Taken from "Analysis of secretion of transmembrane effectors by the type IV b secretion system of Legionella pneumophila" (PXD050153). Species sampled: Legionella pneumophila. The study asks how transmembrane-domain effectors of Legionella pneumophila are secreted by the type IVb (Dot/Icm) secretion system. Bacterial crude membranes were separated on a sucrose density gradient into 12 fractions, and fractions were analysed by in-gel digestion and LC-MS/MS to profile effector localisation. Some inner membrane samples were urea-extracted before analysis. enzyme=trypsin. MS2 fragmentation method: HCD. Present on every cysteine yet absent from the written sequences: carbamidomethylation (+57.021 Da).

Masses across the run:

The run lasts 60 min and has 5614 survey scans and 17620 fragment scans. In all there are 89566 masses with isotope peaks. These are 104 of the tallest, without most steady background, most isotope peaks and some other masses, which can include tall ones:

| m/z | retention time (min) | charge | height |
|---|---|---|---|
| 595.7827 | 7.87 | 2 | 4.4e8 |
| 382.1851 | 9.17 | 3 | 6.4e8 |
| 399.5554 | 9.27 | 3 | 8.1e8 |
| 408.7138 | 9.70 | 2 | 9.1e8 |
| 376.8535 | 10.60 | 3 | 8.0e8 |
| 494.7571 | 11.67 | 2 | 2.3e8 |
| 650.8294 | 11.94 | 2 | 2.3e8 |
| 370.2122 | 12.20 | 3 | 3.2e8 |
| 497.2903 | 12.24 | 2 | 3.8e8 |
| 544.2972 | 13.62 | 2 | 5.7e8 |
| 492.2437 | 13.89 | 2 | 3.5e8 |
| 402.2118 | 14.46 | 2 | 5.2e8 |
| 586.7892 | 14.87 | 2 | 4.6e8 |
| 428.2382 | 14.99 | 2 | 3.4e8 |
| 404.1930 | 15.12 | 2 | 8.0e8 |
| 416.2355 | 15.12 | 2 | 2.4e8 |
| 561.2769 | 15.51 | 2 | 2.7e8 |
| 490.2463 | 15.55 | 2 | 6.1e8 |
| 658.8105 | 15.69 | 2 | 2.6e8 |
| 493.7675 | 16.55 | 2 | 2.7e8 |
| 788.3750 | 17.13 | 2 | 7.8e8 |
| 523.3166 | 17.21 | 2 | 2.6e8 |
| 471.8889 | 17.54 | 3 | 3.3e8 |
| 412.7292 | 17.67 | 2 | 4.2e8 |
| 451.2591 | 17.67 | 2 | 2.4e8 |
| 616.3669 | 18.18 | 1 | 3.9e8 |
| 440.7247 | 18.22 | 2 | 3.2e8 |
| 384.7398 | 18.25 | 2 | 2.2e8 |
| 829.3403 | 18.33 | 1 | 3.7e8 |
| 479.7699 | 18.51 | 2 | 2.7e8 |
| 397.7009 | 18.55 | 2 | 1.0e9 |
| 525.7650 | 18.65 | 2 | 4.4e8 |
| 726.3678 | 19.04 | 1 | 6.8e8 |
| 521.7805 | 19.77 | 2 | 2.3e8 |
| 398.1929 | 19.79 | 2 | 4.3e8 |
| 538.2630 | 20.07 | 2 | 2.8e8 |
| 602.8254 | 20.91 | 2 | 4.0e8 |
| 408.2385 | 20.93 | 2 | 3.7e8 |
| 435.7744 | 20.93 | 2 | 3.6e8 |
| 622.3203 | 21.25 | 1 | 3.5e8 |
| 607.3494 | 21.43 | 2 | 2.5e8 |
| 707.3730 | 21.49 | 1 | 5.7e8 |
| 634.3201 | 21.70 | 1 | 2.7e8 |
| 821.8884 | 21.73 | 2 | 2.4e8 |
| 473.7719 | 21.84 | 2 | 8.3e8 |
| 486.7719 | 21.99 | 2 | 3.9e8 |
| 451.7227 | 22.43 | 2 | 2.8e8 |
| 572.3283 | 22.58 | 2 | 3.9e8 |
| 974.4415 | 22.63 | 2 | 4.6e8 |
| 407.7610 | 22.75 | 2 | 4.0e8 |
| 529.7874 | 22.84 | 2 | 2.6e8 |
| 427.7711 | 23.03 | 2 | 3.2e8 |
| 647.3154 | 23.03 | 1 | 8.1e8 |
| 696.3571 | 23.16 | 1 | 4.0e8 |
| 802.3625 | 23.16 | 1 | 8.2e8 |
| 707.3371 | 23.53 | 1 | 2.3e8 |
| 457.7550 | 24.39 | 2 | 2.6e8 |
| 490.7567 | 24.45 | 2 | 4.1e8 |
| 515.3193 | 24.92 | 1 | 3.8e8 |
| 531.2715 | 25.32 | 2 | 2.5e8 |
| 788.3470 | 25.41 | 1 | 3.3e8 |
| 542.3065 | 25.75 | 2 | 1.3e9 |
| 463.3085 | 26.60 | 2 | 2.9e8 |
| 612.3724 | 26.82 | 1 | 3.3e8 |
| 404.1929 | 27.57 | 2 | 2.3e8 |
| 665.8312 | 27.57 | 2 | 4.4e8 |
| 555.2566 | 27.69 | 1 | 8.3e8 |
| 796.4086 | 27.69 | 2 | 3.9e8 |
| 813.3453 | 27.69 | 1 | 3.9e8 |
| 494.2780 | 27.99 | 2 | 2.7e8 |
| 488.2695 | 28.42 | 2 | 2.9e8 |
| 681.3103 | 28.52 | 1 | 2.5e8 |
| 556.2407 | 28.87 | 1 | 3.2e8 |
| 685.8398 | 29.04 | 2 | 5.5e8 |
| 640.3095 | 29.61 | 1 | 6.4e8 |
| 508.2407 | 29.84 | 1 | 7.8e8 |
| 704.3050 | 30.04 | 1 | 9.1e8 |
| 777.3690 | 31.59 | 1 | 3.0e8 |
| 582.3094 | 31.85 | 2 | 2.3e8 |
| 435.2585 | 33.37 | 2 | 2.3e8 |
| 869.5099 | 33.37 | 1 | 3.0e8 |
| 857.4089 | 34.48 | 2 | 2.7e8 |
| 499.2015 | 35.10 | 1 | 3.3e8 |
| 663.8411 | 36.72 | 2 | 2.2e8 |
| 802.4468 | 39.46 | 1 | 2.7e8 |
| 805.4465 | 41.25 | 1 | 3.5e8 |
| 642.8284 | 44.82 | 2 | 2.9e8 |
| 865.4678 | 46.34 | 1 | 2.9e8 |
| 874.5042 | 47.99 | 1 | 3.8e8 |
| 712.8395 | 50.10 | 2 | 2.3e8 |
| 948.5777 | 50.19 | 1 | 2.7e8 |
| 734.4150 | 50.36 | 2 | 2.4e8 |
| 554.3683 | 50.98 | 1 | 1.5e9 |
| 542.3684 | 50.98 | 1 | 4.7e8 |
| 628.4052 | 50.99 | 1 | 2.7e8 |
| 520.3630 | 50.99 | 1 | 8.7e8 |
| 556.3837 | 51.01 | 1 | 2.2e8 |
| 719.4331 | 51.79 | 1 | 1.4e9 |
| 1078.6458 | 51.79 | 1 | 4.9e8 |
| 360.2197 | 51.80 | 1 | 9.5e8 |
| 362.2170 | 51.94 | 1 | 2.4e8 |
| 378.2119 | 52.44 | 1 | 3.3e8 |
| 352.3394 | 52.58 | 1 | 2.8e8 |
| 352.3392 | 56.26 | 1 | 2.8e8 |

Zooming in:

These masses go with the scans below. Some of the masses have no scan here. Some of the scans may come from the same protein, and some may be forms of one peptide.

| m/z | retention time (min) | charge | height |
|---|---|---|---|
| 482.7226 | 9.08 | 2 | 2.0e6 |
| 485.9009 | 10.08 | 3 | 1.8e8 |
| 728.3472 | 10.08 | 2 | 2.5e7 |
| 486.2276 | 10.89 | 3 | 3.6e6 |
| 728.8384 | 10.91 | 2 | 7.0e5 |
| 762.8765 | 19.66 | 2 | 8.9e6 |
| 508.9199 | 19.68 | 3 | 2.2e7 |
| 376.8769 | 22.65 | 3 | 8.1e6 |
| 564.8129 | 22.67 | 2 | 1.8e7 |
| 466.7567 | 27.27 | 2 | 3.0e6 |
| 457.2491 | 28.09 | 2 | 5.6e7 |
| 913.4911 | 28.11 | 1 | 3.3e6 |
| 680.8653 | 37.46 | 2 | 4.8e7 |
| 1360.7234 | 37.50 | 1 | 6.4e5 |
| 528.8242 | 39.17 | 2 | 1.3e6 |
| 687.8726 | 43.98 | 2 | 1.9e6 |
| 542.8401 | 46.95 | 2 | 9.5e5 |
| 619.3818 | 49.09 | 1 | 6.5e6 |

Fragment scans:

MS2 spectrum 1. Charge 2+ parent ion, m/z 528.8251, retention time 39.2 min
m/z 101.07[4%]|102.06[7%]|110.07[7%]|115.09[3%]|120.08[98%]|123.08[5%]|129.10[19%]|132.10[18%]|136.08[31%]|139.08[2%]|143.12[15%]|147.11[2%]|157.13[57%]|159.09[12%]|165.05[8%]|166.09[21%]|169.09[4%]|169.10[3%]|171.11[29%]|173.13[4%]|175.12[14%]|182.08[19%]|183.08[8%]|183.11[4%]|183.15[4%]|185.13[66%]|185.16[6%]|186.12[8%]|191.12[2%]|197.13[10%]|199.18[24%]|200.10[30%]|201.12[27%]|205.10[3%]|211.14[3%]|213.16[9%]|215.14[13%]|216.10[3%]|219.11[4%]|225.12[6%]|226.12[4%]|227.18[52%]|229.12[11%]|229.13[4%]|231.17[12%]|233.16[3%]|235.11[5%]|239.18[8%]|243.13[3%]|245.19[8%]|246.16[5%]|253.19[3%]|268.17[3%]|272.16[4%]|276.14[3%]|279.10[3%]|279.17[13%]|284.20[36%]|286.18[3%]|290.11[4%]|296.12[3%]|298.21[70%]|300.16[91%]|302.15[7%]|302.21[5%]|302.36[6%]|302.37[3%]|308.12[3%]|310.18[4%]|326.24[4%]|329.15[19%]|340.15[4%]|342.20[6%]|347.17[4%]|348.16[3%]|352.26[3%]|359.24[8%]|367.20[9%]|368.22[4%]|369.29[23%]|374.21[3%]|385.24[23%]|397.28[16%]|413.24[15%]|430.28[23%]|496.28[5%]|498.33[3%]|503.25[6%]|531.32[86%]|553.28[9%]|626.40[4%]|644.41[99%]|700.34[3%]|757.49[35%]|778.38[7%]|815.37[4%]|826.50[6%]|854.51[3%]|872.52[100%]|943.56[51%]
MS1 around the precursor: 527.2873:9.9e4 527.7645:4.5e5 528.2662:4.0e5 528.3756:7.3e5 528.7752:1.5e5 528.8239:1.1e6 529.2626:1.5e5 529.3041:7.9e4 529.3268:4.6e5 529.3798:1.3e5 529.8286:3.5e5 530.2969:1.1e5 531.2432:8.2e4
Plausible peptides: {"IADILTAIAR": "99%"}
Ions assigned: 175.12 y1 | 246.16 y2 | 359.24 y3 | 430.28 y4 | 531.32 y5 | 644.41 y6 | 757.49 y7 | 872.52 y8 | 943.56 y9 | 185.13 b2 | 300.16 b3 | 413.24 b4 | 229.13 y2-NH3 | 626.40 y6-H2O | 854.51 y8-H2O | 157.13 a2 | 272.16 a3 | 385.24 a4 | 197.13 internal-LT-H2O | 199.18 internal-IL-CO | 201.12 internal-DI-CO | 215.14 internal-LT | 227.18 internal-IL | 229.12 internal-DI | 268.17 internal-LTA-H2O | 286.18 internal-LTA | 342.20 internal-DIL

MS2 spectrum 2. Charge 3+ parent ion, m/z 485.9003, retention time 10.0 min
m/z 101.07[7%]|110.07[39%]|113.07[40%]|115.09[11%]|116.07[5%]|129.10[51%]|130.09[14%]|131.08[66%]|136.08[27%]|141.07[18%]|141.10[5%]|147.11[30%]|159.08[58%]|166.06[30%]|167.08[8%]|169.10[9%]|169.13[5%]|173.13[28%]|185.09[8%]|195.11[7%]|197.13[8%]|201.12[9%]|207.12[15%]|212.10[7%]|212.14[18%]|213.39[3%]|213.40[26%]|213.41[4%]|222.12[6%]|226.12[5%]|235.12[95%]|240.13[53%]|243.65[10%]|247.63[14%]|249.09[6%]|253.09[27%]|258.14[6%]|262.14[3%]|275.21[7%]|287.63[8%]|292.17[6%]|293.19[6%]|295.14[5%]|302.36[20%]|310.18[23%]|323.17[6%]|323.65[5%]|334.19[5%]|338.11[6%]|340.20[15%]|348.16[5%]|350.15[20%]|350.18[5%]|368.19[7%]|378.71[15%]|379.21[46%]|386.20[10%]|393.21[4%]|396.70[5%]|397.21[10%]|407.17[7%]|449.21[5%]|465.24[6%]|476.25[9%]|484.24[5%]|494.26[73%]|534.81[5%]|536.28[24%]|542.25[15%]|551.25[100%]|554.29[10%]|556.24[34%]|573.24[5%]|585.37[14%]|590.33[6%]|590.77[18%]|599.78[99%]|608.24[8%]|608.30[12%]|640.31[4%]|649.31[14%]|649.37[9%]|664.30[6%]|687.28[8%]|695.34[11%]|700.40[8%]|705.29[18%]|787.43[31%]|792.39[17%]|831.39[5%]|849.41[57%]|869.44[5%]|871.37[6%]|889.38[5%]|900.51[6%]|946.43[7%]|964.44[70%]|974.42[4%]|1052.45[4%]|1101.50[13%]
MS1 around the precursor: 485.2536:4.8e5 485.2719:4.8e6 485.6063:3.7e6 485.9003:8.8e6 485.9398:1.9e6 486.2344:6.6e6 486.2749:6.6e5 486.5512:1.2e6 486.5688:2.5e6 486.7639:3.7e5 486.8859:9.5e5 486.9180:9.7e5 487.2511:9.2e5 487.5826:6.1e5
Plausible peptides: {"GTVPHDGPSNPSYK": "99%"}
Ions assigned: 147.11 y1 | 310.18 y2 | 397.21 y3 | 494.26 y4 | 247.63 y4^2 | 608.30 y5 | 695.34 y6 | 792.39 y7 | 396.70 y7^2 | 849.41 y8 | 964.44 y9 | 1101.50 y10 | 551.25 y10^2 | 599.78 y11^2 | 649.31 y12^2 | 159.08 b2 | 258.14 b3 | 664.30 b7 | 129.10 y1-H2O | 130.09 y1-NH3 | 292.17 y2-H2O | 476.25 y4-H2O | 831.39 y8-H2O | 946.43 y9-H2O | 542.25 y10-H2O^2 | 590.77 y11-H2O^2 | 640.31 y12-H2O^2 | 141.07 b2-H2O | 240.13 b3-H2O | 295.14 b6-H2O^2 | 323.65 b7-H2O^2 | 131.08 a2 | 167.08 internal-PS-H2O | 169.13 internal-VP-CO | 173.13 internal-TV-CO | 185.09 internal-PS | 197.13 internal-VP | 201.12 internal-TV | 207.12 internal-PH-CO | 212.10 internal-NP | 235.12 internal-PH | 253.09 internal-HD | 334.19 internal-VPH | 348.16 internal-PSY | 350.15 internal-PHD | 407.17 internal-PHDG | 449.21 internal-VPHD | 110.07 immonium H | 136.08 immonium Y
Apparently also in the isolation window: EKQPAISDVPNKK [z=3] - 275.21 y2 | 386.20 b3 | 554.29 b5 | 585.37 y5 | 700.40 y6 | 787.43 y7 | 869.44 b8 | 900.51 y8

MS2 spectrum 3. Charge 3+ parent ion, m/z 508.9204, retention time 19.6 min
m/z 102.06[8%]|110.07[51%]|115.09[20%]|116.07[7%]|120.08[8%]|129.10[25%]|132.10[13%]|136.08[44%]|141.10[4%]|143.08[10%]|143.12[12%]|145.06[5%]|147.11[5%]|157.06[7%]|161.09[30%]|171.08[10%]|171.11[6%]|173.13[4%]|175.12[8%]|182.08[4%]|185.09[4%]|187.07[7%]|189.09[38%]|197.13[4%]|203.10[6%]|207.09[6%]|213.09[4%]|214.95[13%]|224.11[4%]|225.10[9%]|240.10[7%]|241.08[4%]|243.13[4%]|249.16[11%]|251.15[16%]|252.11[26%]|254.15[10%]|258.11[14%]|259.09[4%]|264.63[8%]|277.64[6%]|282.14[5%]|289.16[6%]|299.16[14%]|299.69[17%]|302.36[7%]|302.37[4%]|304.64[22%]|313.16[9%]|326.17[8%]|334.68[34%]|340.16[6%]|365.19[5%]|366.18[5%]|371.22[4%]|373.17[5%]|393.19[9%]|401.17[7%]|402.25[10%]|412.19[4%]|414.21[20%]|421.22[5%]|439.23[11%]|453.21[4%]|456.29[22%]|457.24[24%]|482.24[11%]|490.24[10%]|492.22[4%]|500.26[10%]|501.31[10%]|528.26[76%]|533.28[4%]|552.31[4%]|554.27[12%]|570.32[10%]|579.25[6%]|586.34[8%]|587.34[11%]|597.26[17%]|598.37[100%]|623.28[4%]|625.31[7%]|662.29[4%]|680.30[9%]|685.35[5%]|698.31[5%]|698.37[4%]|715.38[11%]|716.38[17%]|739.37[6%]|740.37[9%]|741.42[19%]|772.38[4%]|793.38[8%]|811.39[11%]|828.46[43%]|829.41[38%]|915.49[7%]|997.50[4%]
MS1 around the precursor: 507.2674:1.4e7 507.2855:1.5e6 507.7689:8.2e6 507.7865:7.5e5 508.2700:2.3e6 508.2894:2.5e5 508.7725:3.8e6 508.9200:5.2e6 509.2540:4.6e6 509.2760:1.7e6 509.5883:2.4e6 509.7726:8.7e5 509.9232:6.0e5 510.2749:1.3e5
Plausible peptides: {"YIHNPAGSDIHSTL": "99%"}
Ions assigned: 132.10 y1 | 457.24 y4 | 570.32 y5 | 685.35 y6 | 772.38 y7 | 829.41 y8 | 997.50 y10 | 414.21 b3 | 528.26 b4 | 264.63 b4^2 | 625.31 b5 | 313.16 b5^2 | 439.23 y4-H2O | 552.31 y5-H2O | 811.39 y8-H2O | 490.24 y10-H2O^2 | 304.64 b5-NH3^2 | 340.16 b6-NH3^2 | 412.19 b8-NH3^2 | 249.16 a2 | 500.26 a4 | 365.19 internal-IHN | 366.18 internal-DIH | 373.17 internal-GSDI | 453.21 internal-SDIH | 110.07 immonium H | 136.08 immonium Y

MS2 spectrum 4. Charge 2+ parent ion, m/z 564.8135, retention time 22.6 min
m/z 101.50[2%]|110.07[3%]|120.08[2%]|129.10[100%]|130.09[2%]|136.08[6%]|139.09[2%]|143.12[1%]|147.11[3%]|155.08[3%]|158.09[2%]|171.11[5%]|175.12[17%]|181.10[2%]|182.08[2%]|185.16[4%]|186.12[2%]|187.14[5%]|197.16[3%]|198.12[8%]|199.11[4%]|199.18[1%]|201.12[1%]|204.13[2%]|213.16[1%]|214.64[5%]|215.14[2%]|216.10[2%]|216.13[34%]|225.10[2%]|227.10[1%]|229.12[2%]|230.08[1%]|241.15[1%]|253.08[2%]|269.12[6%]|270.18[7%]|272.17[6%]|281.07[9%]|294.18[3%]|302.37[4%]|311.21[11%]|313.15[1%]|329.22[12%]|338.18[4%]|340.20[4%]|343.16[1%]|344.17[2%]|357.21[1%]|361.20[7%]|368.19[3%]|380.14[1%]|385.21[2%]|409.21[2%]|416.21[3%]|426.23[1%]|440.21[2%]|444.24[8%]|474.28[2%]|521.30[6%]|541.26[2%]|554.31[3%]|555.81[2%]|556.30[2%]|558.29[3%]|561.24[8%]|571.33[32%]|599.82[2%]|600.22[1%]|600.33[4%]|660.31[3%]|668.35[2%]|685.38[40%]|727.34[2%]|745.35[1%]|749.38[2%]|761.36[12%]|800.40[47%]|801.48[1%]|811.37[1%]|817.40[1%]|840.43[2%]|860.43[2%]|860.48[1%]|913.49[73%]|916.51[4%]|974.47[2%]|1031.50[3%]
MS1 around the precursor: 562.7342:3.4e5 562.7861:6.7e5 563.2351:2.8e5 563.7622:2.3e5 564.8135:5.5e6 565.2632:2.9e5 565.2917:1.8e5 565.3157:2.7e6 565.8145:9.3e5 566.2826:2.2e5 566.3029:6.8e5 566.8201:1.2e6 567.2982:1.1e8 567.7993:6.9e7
Plausible peptides: {"SKLDNPIWR": "99%"}
Ions assigned: 175.12 y1 | 361.20 y2 | 474.28 y3 | 571.33 y4 | 685.38 y5 | 800.40 y6 | 913.49 y7 | 521.30 y8^2 | 216.13 b2 | 329.22 b3 | 444.24 b4 | 558.29 b5 | 158.09 y1-NH3 | 344.17 y2-NH3 | 554.31 y4-NH3 | 668.35 y5-NH3 | 198.12 b2-H2O | 199.11 b2-NH3 | 311.21 b3-H2O | 426.23 b4-H2O | 541.26 b5-NH3 | 555.81 parent-H2O^2 | 556.30 parent-NH3^2 | 201.12 internal-LD-CO | 229.12 internal-LD | 230.08 internal-DN | 343.16 internal-LDN | 357.21 internal-KLD | 440.21 internal-LDNP

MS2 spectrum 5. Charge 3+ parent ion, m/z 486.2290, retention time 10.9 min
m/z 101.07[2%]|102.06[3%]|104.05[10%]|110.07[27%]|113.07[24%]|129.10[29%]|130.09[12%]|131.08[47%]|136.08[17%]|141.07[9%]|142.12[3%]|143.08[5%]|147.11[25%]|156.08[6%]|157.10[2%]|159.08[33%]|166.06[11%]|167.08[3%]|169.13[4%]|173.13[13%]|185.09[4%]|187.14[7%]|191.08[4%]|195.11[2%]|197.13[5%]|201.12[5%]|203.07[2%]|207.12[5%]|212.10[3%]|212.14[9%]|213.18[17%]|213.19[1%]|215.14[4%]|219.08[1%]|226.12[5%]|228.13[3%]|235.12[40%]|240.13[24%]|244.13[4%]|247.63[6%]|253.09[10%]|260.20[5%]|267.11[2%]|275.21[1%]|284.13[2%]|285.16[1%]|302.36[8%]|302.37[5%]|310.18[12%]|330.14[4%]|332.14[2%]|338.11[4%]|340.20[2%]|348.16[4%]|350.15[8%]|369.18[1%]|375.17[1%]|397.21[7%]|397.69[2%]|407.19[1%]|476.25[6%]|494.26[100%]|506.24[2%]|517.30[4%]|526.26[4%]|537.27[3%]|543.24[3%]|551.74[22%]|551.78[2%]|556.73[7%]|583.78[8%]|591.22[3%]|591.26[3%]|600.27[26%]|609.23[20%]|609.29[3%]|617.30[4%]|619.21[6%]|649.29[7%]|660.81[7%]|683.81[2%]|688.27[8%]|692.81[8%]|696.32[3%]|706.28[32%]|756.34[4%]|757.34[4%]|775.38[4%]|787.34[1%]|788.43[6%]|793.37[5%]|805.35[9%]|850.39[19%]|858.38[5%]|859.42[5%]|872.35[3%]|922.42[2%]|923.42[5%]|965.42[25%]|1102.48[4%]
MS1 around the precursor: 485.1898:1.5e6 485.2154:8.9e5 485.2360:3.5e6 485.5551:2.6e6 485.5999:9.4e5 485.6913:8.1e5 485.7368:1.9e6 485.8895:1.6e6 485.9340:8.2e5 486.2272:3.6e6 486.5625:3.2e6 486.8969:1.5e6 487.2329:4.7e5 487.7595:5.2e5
Relative to scan 2, this peptide measures about 0.99 Da heavier. Shared peaks include that scan's b2, y1, y2, y3, y4 and y4^2. Shifted by that mass: scan 2's y5 to 609.29, y6 to 696.32, y7 to 793.37, y8 to 850.39, y9 to 965.42.
Plausible peptides: {"GTVPHDGPSN(+0.98)PSYK": "99%"}
Ions assigned: 147.11 y1 | 310.18 y2 | 397.21 y3 | 494.26 y4 | 247.63 y4^2 | 609.29 y5 | 696.32 y6 | 793.37 y7 | 850.39 y8 | 965.42 y9 | 1102.48 y10 | 551.74 y10^2 | 600.27 y11^2 | 159.08 b2 | 129.10 y1-H2O | 130.09 y1-NH3 | 476.25 y4-H2O | 591.26 y11-H2O^2 | 141.07 b2-H2O | 240.13 b3-H2O | 131.08 a2 | 157.10 internal-PS-CO | 167.08 internal-PS-H2O | 169.13 internal-VP-CO | 173.13 internal-TV-CO | 185.09 internal-PS | 197.13 internal-VP | 201.12 internal-TV | 203.07 internal-SN(+0.98) | 207.12 internal-PH-CO | 235.12 internal-PH | 253.09 internal-HD | 330.14 internal-PSY-H2O | 348.16 internal-PSY | 350.15 internal-PHD | 110.07 immonium H | 136.08 immonium Y

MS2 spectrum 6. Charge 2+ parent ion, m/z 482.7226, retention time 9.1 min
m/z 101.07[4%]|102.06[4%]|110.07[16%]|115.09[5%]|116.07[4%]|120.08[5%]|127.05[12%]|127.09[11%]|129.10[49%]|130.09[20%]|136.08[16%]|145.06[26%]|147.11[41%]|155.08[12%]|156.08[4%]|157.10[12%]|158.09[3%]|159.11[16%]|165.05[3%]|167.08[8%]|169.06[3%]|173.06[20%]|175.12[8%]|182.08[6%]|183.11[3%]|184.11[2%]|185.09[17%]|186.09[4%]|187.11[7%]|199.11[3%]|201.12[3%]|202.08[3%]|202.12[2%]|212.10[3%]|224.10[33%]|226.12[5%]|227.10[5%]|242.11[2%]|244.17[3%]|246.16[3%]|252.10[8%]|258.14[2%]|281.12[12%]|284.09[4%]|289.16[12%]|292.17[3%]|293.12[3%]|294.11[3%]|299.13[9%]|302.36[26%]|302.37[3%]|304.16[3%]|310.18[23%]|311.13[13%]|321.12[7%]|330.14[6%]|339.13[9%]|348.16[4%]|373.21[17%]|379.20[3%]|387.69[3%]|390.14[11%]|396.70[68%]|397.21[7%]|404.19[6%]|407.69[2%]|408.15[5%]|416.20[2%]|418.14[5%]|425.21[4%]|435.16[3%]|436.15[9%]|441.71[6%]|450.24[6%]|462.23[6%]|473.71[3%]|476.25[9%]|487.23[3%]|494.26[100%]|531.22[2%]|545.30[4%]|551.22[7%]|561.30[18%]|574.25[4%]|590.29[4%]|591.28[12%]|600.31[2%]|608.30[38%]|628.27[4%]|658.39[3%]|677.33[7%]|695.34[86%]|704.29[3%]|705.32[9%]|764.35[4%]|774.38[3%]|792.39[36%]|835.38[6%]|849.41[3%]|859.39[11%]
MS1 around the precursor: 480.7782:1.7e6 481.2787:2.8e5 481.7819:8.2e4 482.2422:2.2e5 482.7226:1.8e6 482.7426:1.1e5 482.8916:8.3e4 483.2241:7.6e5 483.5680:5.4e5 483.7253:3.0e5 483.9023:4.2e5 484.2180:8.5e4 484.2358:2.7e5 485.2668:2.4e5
Against scan 2, the neutral mass is about 491.25 Da lighter. Shared peaks include that scan's y2, y3, y4, y5, y6, y7, y7^2 and y8. Shifted by that mass: scan 2's b7 to 173.06 (b2 here).
Plausible peptides: {"DGPSNPSYK": "99%"}
Ions assigned: 147.11 y1 | 310.18 y2 | 397.21 y3 | 494.26 y4 | 608.30 y5 | 695.34 y6 | 792.39 y7 | 396.70 y7^2 | 849.41 y8 | 425.21 y8^2 | 173.06 b2 | 129.10 y1-H2O | 130.09 y1-NH3 | 292.17 y2-H2O | 379.20 y3-H2O | 476.25 y4-H2O | 590.29 y5-H2O | 591.28 y5-NH3 | 677.33 y6-H2O | 774.38 y7-H2O | 387.69 y7-H2O^2 | 416.20 y8-H2O^2 | 252.10 b3-H2O | 339.13 b4-H2O | 145.06 a2 | 242.11 a3 | 127.09 internal-GP-CO | 155.08 internal-GP | 157.10 internal-PS-CO | 167.08 internal-PS-H2O | 184.11 internal-NP-CO | 185.09 internal-PS | 202.08 internal-SN | 212.10 internal-NP | 281.12 internal-PSN-H2O | 299.13 internal-PSN | 330.14 internal-PSY-H2O | 348.16 internal-PSY | 136.08 immonium Y

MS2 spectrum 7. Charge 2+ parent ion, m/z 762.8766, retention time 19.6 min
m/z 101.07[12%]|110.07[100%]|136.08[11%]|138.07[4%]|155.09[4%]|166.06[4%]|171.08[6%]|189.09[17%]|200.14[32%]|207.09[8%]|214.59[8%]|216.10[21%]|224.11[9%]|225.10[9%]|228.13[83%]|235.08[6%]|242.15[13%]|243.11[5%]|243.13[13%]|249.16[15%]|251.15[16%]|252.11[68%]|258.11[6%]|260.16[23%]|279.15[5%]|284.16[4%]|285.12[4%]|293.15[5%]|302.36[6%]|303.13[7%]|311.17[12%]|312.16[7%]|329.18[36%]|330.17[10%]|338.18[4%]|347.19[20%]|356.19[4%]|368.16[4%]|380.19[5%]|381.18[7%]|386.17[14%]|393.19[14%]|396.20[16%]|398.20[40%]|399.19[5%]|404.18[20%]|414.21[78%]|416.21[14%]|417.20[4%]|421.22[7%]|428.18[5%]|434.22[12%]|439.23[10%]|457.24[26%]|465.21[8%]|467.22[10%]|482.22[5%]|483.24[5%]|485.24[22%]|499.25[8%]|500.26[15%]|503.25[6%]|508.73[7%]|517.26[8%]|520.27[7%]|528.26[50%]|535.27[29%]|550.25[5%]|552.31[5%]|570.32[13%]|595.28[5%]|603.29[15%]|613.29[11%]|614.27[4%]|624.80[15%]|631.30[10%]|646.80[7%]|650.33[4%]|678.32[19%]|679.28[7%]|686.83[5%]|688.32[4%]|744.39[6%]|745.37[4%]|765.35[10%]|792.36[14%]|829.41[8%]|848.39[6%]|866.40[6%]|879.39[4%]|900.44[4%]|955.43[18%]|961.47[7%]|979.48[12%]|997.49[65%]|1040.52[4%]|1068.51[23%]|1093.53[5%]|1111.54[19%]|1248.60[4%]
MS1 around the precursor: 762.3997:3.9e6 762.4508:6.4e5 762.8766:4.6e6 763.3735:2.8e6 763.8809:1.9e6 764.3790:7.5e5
Same neutral mass as scan 3, in a different charge state and at about the same time. The peaks in common include scan 3's b3, b4, y4, y5, y8 and y10.
Plausible peptides: {"YIHNPAGSDIHSTL": "99%"}
Ions assigned: 457.24 y4 | 570.32 y5 | 829.41 y8 | 900.44 y9 | 997.49 y10 | 499.25 y10^2 | 1111.54 y11 | 1248.60 y12 | 624.80 y12^2 | 414.21 b3 | 528.26 b4 | 955.43 b9 | 1068.51 b10 | 603.29 b11^2 | 646.80 b12^2 | 439.23 y4-H2O | 552.31 y5-H2O | 979.48 y10-H2O | 1093.53 y11-H2O | 396.20 b3-H2O | 688.32 b13-H2O^2 | 249.16 a2 | 500.26 a4 | 1040.52 a10 | 216.10 internal-AGS | 338.18 internal-IHS | 428.18 internal-PAGSD | 110.07 immonium H | 136.08 immonium Y

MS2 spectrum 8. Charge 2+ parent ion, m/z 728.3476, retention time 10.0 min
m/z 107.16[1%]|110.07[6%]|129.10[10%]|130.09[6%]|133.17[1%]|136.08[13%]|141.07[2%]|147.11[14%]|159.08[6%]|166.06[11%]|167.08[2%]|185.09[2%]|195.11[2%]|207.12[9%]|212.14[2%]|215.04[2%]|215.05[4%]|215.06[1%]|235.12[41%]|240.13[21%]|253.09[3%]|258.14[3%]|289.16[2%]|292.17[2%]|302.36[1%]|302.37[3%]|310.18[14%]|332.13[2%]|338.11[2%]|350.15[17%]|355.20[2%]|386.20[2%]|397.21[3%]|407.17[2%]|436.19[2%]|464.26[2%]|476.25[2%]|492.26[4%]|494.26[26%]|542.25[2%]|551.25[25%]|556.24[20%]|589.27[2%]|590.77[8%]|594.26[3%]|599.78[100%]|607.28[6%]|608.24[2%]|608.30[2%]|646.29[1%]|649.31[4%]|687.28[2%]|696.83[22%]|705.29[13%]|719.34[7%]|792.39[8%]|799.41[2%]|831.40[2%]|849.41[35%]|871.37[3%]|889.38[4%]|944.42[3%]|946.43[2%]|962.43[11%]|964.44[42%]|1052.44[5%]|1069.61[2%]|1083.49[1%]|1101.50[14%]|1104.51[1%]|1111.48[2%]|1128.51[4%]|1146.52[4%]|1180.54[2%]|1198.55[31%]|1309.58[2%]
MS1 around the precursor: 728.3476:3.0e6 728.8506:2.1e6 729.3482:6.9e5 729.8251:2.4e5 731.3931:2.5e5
Same neutral mass as scan 2, at another charge and at about the same time. Shared peaks include that scan's y5, y7, y8, y9, y10, y10^2, y11^2 and y12^2.
Plausible peptides: {"GTVPHDGPSNPSYK": "99%"}
Ions assigned: 147.11 y1 | 310.18 y2 | 397.21 y3 | 494.26 y4 | 608.30 y5 | 792.39 y7 | 849.41 y8 | 964.44 y9 | 1101.50 y10 | 551.25 y10^2 | 1198.55 y11 | 599.78 y11^2 | 649.31 y12^2 | 159.08 b2 | 258.14 b3 | 355.20 b4 | 492.26 b5 | 607.28 b6 | 962.43 b10 | 1146.52 b12 | 1309.58 b13 | 129.10 y1-H2O | 130.09 y1-NH3 | 292.17 y2-H2O | 476.25 y4-H2O | 831.40 y8-H2O | 946.43 y9-H2O | 1083.49 y10-H2O | 542.25 y10-H2O^2 | 1180.54 y11-H2O | 590.77 y11-H2O^2 | 141.07 b2-H2O | 240.13 b3-H2O | 589.27 b6-H2O | 646.29 b7-H2O | 944.42 b10-H2O | 1128.51 b12-H2O | 464.26 a5 | 719.34 parent-H2O^2 | 167.08 internal-PS-H2O | 185.09 internal-PS | 207.12 internal-PH-CO | 235.12 internal-PH | 253.09 internal-HD | 350.15 internal-PHD | 407.17 internal-PHDG | 110.07 immonium H | 136.08 immonium Y

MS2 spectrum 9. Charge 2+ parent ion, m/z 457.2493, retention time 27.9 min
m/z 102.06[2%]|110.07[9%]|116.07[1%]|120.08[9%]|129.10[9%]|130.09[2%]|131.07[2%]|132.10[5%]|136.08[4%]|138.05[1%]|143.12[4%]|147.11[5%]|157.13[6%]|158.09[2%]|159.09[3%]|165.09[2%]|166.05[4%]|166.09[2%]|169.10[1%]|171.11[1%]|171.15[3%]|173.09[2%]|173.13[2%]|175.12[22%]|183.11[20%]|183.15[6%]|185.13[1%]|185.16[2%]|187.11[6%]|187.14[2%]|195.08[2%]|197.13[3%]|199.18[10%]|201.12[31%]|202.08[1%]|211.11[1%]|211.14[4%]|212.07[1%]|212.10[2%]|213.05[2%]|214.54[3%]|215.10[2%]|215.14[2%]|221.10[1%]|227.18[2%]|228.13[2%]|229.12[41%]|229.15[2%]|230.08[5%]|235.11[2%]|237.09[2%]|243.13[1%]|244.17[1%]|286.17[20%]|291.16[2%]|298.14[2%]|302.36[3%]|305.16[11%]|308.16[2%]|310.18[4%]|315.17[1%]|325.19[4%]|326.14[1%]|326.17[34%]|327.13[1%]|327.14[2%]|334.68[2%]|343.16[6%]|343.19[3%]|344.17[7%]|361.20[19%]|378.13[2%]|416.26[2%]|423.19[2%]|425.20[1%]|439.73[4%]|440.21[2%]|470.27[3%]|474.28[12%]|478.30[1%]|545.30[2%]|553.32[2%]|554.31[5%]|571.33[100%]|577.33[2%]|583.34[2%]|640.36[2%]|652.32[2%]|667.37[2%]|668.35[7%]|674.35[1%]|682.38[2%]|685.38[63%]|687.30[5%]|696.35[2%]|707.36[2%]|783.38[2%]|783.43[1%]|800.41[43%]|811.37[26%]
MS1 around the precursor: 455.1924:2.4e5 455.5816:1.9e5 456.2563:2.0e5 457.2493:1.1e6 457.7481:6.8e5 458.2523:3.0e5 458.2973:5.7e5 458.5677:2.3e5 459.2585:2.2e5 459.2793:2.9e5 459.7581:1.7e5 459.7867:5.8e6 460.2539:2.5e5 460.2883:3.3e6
Against scan 4, the neutral mass is about 215.13 Da lighter. Shared peaks include scan 4's y1, y2, y3, y4, y5 and y6. Shifted by that mass: scan 4's b4 to 229.12 (b2 here), b5 to 343.16 (b3 here).
Plausible peptides: {"LDNPIWR": "99%"}
Ions assigned: 175.12 y1 | 361.20 y2 | 474.28 y3 | 571.33 y4 | 286.17 y4^2 | 685.38 y5 | 343.19 y5^2 | 800.41 y6 | 229.12 b2 | 343.16 b3 | 440.21 b4 | 158.09 y1-NH3 | 344.17 y2-NH3 | 553.32 y4-H2O | 554.31 y4-NH3 | 668.35 y5-NH3 | 334.68 y5-NH3^2 | 783.38 y6-NH3 | 211.11 b2-H2O | 326.14 b3-NH3 | 423.19 b4-NH3 | 201.12 a2 | 315.17 a3 | 183.15 internal-PI-CO | 202.08 internal-DN-CO | 211.14 internal-PI | 212.10 internal-NP | 230.08 internal-DN | 325.19 internal-NPI | 327.13 internal-DNP | 159.09 immonium W

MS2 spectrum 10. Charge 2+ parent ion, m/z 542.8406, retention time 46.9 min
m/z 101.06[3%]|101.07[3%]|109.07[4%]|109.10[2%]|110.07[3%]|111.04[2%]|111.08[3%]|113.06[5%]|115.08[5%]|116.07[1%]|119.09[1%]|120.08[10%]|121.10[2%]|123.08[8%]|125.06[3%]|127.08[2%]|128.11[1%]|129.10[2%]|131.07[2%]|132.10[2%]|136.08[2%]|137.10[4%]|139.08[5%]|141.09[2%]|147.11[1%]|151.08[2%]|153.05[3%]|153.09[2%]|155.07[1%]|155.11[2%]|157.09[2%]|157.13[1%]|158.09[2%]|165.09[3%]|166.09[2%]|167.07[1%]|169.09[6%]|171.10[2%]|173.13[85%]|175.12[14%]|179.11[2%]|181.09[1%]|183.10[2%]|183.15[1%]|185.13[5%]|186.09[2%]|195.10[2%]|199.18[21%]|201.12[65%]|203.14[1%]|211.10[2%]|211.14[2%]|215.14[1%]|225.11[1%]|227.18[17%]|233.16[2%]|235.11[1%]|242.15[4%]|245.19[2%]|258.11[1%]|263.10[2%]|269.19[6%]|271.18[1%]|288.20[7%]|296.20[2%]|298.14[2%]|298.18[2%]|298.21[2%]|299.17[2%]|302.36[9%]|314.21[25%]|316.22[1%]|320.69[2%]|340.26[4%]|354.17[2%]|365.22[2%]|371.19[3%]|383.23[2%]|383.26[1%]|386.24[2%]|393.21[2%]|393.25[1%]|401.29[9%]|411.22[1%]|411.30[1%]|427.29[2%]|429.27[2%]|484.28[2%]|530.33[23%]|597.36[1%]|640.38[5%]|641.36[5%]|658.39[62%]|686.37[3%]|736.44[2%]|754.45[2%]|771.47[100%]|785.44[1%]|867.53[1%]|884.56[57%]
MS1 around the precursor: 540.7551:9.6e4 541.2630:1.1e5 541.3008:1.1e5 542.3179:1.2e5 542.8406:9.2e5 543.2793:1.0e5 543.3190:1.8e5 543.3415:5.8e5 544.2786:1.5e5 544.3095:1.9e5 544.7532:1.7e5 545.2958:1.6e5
Plausible peptides: {"SLILQELLR": "99%"}
Ions assigned: 175.12 y1 | 288.20 y2 | 401.29 y3 | 530.33 y4 | 658.39 y5 | 771.47 y6 | 386.24 y6^2 | 884.56 y7 | 201.12 b2 | 314.21 b3 | 427.29 b4 | 158.09 y1-NH3 | 271.18 y2-NH3 | 640.38 y5-H2O | 641.36 y5-NH3 | 320.69 y5-H2O^2 | 754.45 y6-NH3 | 867.53 y7-NH3 | 296.20 b3-H2O | 173.13 a2 | 199.18 internal-LI-CO | 227.18 internal-LI | 242.15 internal-LQ | 258.11 internal-QE | 340.26 internal-LIL | 371.19 internal-LQE | 484.28 internal-ILQE | 101.07 immonium Q

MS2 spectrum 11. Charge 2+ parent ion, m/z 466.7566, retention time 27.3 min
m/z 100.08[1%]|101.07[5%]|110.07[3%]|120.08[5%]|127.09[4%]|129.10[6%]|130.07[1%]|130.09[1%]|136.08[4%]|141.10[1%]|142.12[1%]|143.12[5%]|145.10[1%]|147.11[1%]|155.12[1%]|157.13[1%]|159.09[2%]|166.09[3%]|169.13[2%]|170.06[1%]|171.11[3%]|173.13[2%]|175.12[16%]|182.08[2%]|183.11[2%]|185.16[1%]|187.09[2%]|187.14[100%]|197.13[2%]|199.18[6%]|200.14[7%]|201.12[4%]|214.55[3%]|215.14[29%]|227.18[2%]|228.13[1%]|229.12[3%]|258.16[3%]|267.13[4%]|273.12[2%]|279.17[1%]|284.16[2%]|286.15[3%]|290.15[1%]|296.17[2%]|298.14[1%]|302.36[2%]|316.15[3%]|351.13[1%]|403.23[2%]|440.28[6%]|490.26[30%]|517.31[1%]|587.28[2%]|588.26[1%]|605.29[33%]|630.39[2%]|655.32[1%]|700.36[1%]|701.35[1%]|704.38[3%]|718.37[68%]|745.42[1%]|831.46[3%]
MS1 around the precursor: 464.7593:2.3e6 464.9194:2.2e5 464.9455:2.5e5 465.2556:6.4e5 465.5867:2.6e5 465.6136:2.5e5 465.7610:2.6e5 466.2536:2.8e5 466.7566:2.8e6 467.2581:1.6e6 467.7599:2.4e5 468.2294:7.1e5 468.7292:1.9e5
Plausible peptides: {"TLLDSIDR": "99%"}
Ions assigned: 175.12 y1 | 290.15 y2 | 403.23 y3 | 490.26 y4 | 605.29 y5 | 718.37 y6 | 831.46 y7 | 215.14 b2 | 273.12 y2-NH3 | 587.28 y5-H2O | 588.26 y5-NH3 | 700.36 y6-H2O | 701.35 y6-NH3 | 197.13 b2-H2O | 187.14 a2 | 173.13 internal-SI-CO | 183.11 internal-SI-H2O | 199.18 internal-LL-CO | 201.12 internal-SI | 227.18 internal-LL | 229.12 internal-LD | 298.14 internal-LDS-H2O | 316.15 internal-LDS

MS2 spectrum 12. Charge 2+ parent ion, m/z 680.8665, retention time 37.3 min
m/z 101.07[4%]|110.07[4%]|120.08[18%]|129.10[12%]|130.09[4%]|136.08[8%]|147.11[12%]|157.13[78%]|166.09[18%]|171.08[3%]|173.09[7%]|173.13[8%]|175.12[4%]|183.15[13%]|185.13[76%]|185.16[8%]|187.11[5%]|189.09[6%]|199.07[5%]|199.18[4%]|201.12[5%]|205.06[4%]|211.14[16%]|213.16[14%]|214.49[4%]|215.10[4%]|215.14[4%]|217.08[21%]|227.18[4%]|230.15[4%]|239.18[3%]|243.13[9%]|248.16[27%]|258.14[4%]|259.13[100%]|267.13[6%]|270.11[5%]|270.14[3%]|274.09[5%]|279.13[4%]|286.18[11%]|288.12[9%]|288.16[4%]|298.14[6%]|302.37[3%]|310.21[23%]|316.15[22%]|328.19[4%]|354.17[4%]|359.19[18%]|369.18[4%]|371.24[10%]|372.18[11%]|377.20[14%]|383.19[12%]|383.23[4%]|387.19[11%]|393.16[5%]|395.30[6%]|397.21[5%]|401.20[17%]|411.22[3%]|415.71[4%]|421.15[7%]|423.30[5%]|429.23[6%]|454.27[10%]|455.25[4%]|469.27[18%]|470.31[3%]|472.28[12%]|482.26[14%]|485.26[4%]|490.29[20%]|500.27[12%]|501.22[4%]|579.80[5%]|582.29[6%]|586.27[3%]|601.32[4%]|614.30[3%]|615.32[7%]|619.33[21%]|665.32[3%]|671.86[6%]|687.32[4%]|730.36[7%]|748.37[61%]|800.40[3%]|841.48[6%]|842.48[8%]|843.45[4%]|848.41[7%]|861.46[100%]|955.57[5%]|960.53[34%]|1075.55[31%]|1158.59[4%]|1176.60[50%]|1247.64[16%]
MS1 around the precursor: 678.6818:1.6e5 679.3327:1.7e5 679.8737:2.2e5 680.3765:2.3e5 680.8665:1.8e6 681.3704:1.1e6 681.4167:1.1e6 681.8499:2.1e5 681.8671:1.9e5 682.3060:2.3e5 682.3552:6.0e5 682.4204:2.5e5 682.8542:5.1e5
Plausible peptides: {"LATDVIEELETK": "99%"}
Ions assigned: 147.11 y1 | 248.16 y2 | 377.20 y3 | 490.29 y4 | 619.33 y5 | 748.37 y6 | 861.46 y7 | 960.53 y8 | 1075.55 y9 | 1176.60 y10 | 1247.64 y11 | 185.13 b2 | 286.18 b3 | 401.20 b4 | 500.27 b5 | 129.10 y1-H2O | 130.09 y1-NH3 | 230.15 y2-H2O | 359.19 y3-H2O | 472.28 y4-H2O | 601.32 y5-H2O | 730.36 y6-H2O | 843.45 y7-H2O | 1158.59 y10-H2O | 579.80 y10-H2O^2 | 615.32 y11-H2O^2 | 383.19 b4-H2O | 482.26 b5-H2O | 157.13 a2 | 671.86 parent-H2O^2 | 173.09 internal-AT | 185.16 internal-VI-CO | 187.11 internal-DV-CO | 189.09 internal-TD-CO | 199.07 internal-TD-H2O | 213.16 internal-VI | 215.10 internal-DV | 215.14 internal-IE-CO | 217.08 internal-TD | 243.13 internal-IE | 270.11 internal-ATD-H2O | 288.12 internal-ATD | 298.14 internal-TDV-H2O | 316.15 internal-TDV | 328.19 internal-DVI | 354.17 internal-IEE-H2O | 372.18 internal-IEE | 387.19 internal-ATDV | 429.23 internal-TDVI | 485.26 internal-IEEL | 501.22 internal-EELE

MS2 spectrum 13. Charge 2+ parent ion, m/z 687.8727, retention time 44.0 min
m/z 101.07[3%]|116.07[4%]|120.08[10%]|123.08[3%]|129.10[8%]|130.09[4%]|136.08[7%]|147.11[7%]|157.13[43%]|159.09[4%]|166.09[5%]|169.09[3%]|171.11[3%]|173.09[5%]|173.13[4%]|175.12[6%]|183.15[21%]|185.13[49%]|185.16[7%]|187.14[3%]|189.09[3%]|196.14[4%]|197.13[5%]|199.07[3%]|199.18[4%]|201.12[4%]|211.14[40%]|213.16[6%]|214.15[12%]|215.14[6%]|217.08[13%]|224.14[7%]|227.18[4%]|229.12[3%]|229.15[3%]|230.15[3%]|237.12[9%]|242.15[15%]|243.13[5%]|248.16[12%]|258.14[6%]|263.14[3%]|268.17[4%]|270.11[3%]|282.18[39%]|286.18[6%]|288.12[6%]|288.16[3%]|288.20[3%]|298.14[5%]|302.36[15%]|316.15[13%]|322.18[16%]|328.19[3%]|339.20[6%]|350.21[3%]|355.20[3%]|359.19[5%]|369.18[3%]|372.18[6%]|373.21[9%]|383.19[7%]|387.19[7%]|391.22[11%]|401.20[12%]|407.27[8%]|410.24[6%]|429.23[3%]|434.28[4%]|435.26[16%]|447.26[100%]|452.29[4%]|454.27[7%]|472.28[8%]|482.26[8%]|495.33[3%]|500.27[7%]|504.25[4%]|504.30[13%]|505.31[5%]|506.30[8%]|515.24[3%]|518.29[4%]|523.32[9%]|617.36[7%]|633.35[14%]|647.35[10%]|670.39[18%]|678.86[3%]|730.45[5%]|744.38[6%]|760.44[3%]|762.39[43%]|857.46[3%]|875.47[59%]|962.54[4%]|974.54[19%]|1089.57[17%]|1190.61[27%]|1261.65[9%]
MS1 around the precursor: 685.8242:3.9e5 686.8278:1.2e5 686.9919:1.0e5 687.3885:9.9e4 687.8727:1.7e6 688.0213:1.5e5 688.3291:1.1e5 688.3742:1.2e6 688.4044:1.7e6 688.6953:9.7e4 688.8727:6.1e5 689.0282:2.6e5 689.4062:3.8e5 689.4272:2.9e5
Against scan 12, the neutral mass is about 14.01 Da heavier. The peaks in common include that scan's b2, b3, b4, b5, y1 and y2. Shifted by that mass: scan 12's y3 to 391.22, y4 to 504.30, y5 to 633.35, y6 to 762.39, y7 to 875.47.
Plausible peptides: {"LATDVIEELE(+14.02)TK": "90%"}
Ions assigned: 147.11 y1 | 248.16 y2 | 391.22 y3 | 504.30 y4 | 633.35 y5 | 762.39 y6 | 875.47 y7 | 974.54 y8 | 1089.57 y9 | 1190.61 y10 | 1261.65 y11 | 185.13 b2 | 286.18 b3 | 401.20 b4 | 500.27 b5 | 129.10 y1-H2O | 130.09 y1-NH3 | 230.15 y2-H2O | 373.21 y3-H2O | 744.38 y6-H2O | 857.46 y7-H2O | 429.23 y7-H2O^2 | 268.17 b3-H2O | 383.19 b4-H2O | 482.26 b5-H2O | 157.13 a2 | 472.28 a5 | 678.86 parent-H2O^2 | 270.11 internal-ATD-H2O | 288.12 internal-ATD | 298.14 internal-TDV-H2O | 316.15 internal-TDV | 328.19 internal-DVI | 372.18 internal-IEE | 387.19 internal-ATDV | 515.24 internal-EELE(+14.02)

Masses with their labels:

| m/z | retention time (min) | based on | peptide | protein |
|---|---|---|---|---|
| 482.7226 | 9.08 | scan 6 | DGPSNPSYK | cydB |
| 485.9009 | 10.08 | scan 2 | GTVPHDGPSNPSYK | cydB |
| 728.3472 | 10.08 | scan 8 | GTVPHDGPSNPSYK | cydB |
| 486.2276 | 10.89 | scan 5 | GTVPHDGPSN(+0.98)PSYK | cydB |
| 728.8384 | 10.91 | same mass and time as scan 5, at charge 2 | GTVPHDGPSN(+0.98)PSYK | cydB |
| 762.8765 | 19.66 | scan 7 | YIHNPAGSDIHSTL | sidD |
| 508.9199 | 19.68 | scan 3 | YIHNPAGSDIHSTL | sidD |
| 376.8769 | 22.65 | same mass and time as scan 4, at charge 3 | SKLDNPIWR | cydB |
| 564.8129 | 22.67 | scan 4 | SKLDNPIWR | cydB |
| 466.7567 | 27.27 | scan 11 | TLLDSIDR | sidK |
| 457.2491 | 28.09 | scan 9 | LDNPIWR | cydB |
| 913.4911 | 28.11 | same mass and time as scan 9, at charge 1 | LDNPIWR | cydB |
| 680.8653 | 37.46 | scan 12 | LATDVIEELETK | sidD |
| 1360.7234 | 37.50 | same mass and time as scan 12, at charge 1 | LATDVIEELETK | sidD |
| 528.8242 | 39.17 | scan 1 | IADILTAIAR | sidK |
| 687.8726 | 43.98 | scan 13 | LATDVIEELE(+14.02)TK | sidD |
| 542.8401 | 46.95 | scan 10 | SLILQELLR | sidK |
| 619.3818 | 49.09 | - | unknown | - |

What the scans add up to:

- Scans 1, 10 and 11: 3 peptides of Dot/Icm T4SS effector v-ATPase inhibitor SidK (sidK, A0AAN5T094). These scans cover residues 85-93, 258-265 and 511-520 of its 573 residues.
- Scans 2, 4, 5, 6, 8 and 9: 4 peptides of Cytochrome d ubiquinol oxidase subunit II (cydB, A0AAN5PHH7). These scans cover residues 109-117 and 234-247 of its 378 residues.
- Scans 3, 7, 12 and 13: 2 peptides of Adenosine monophosphate-protein hydrolase SidD (sidD, Q5ZSQ2). These scans cover residues 461-472 and 476-489 of its 507 residues.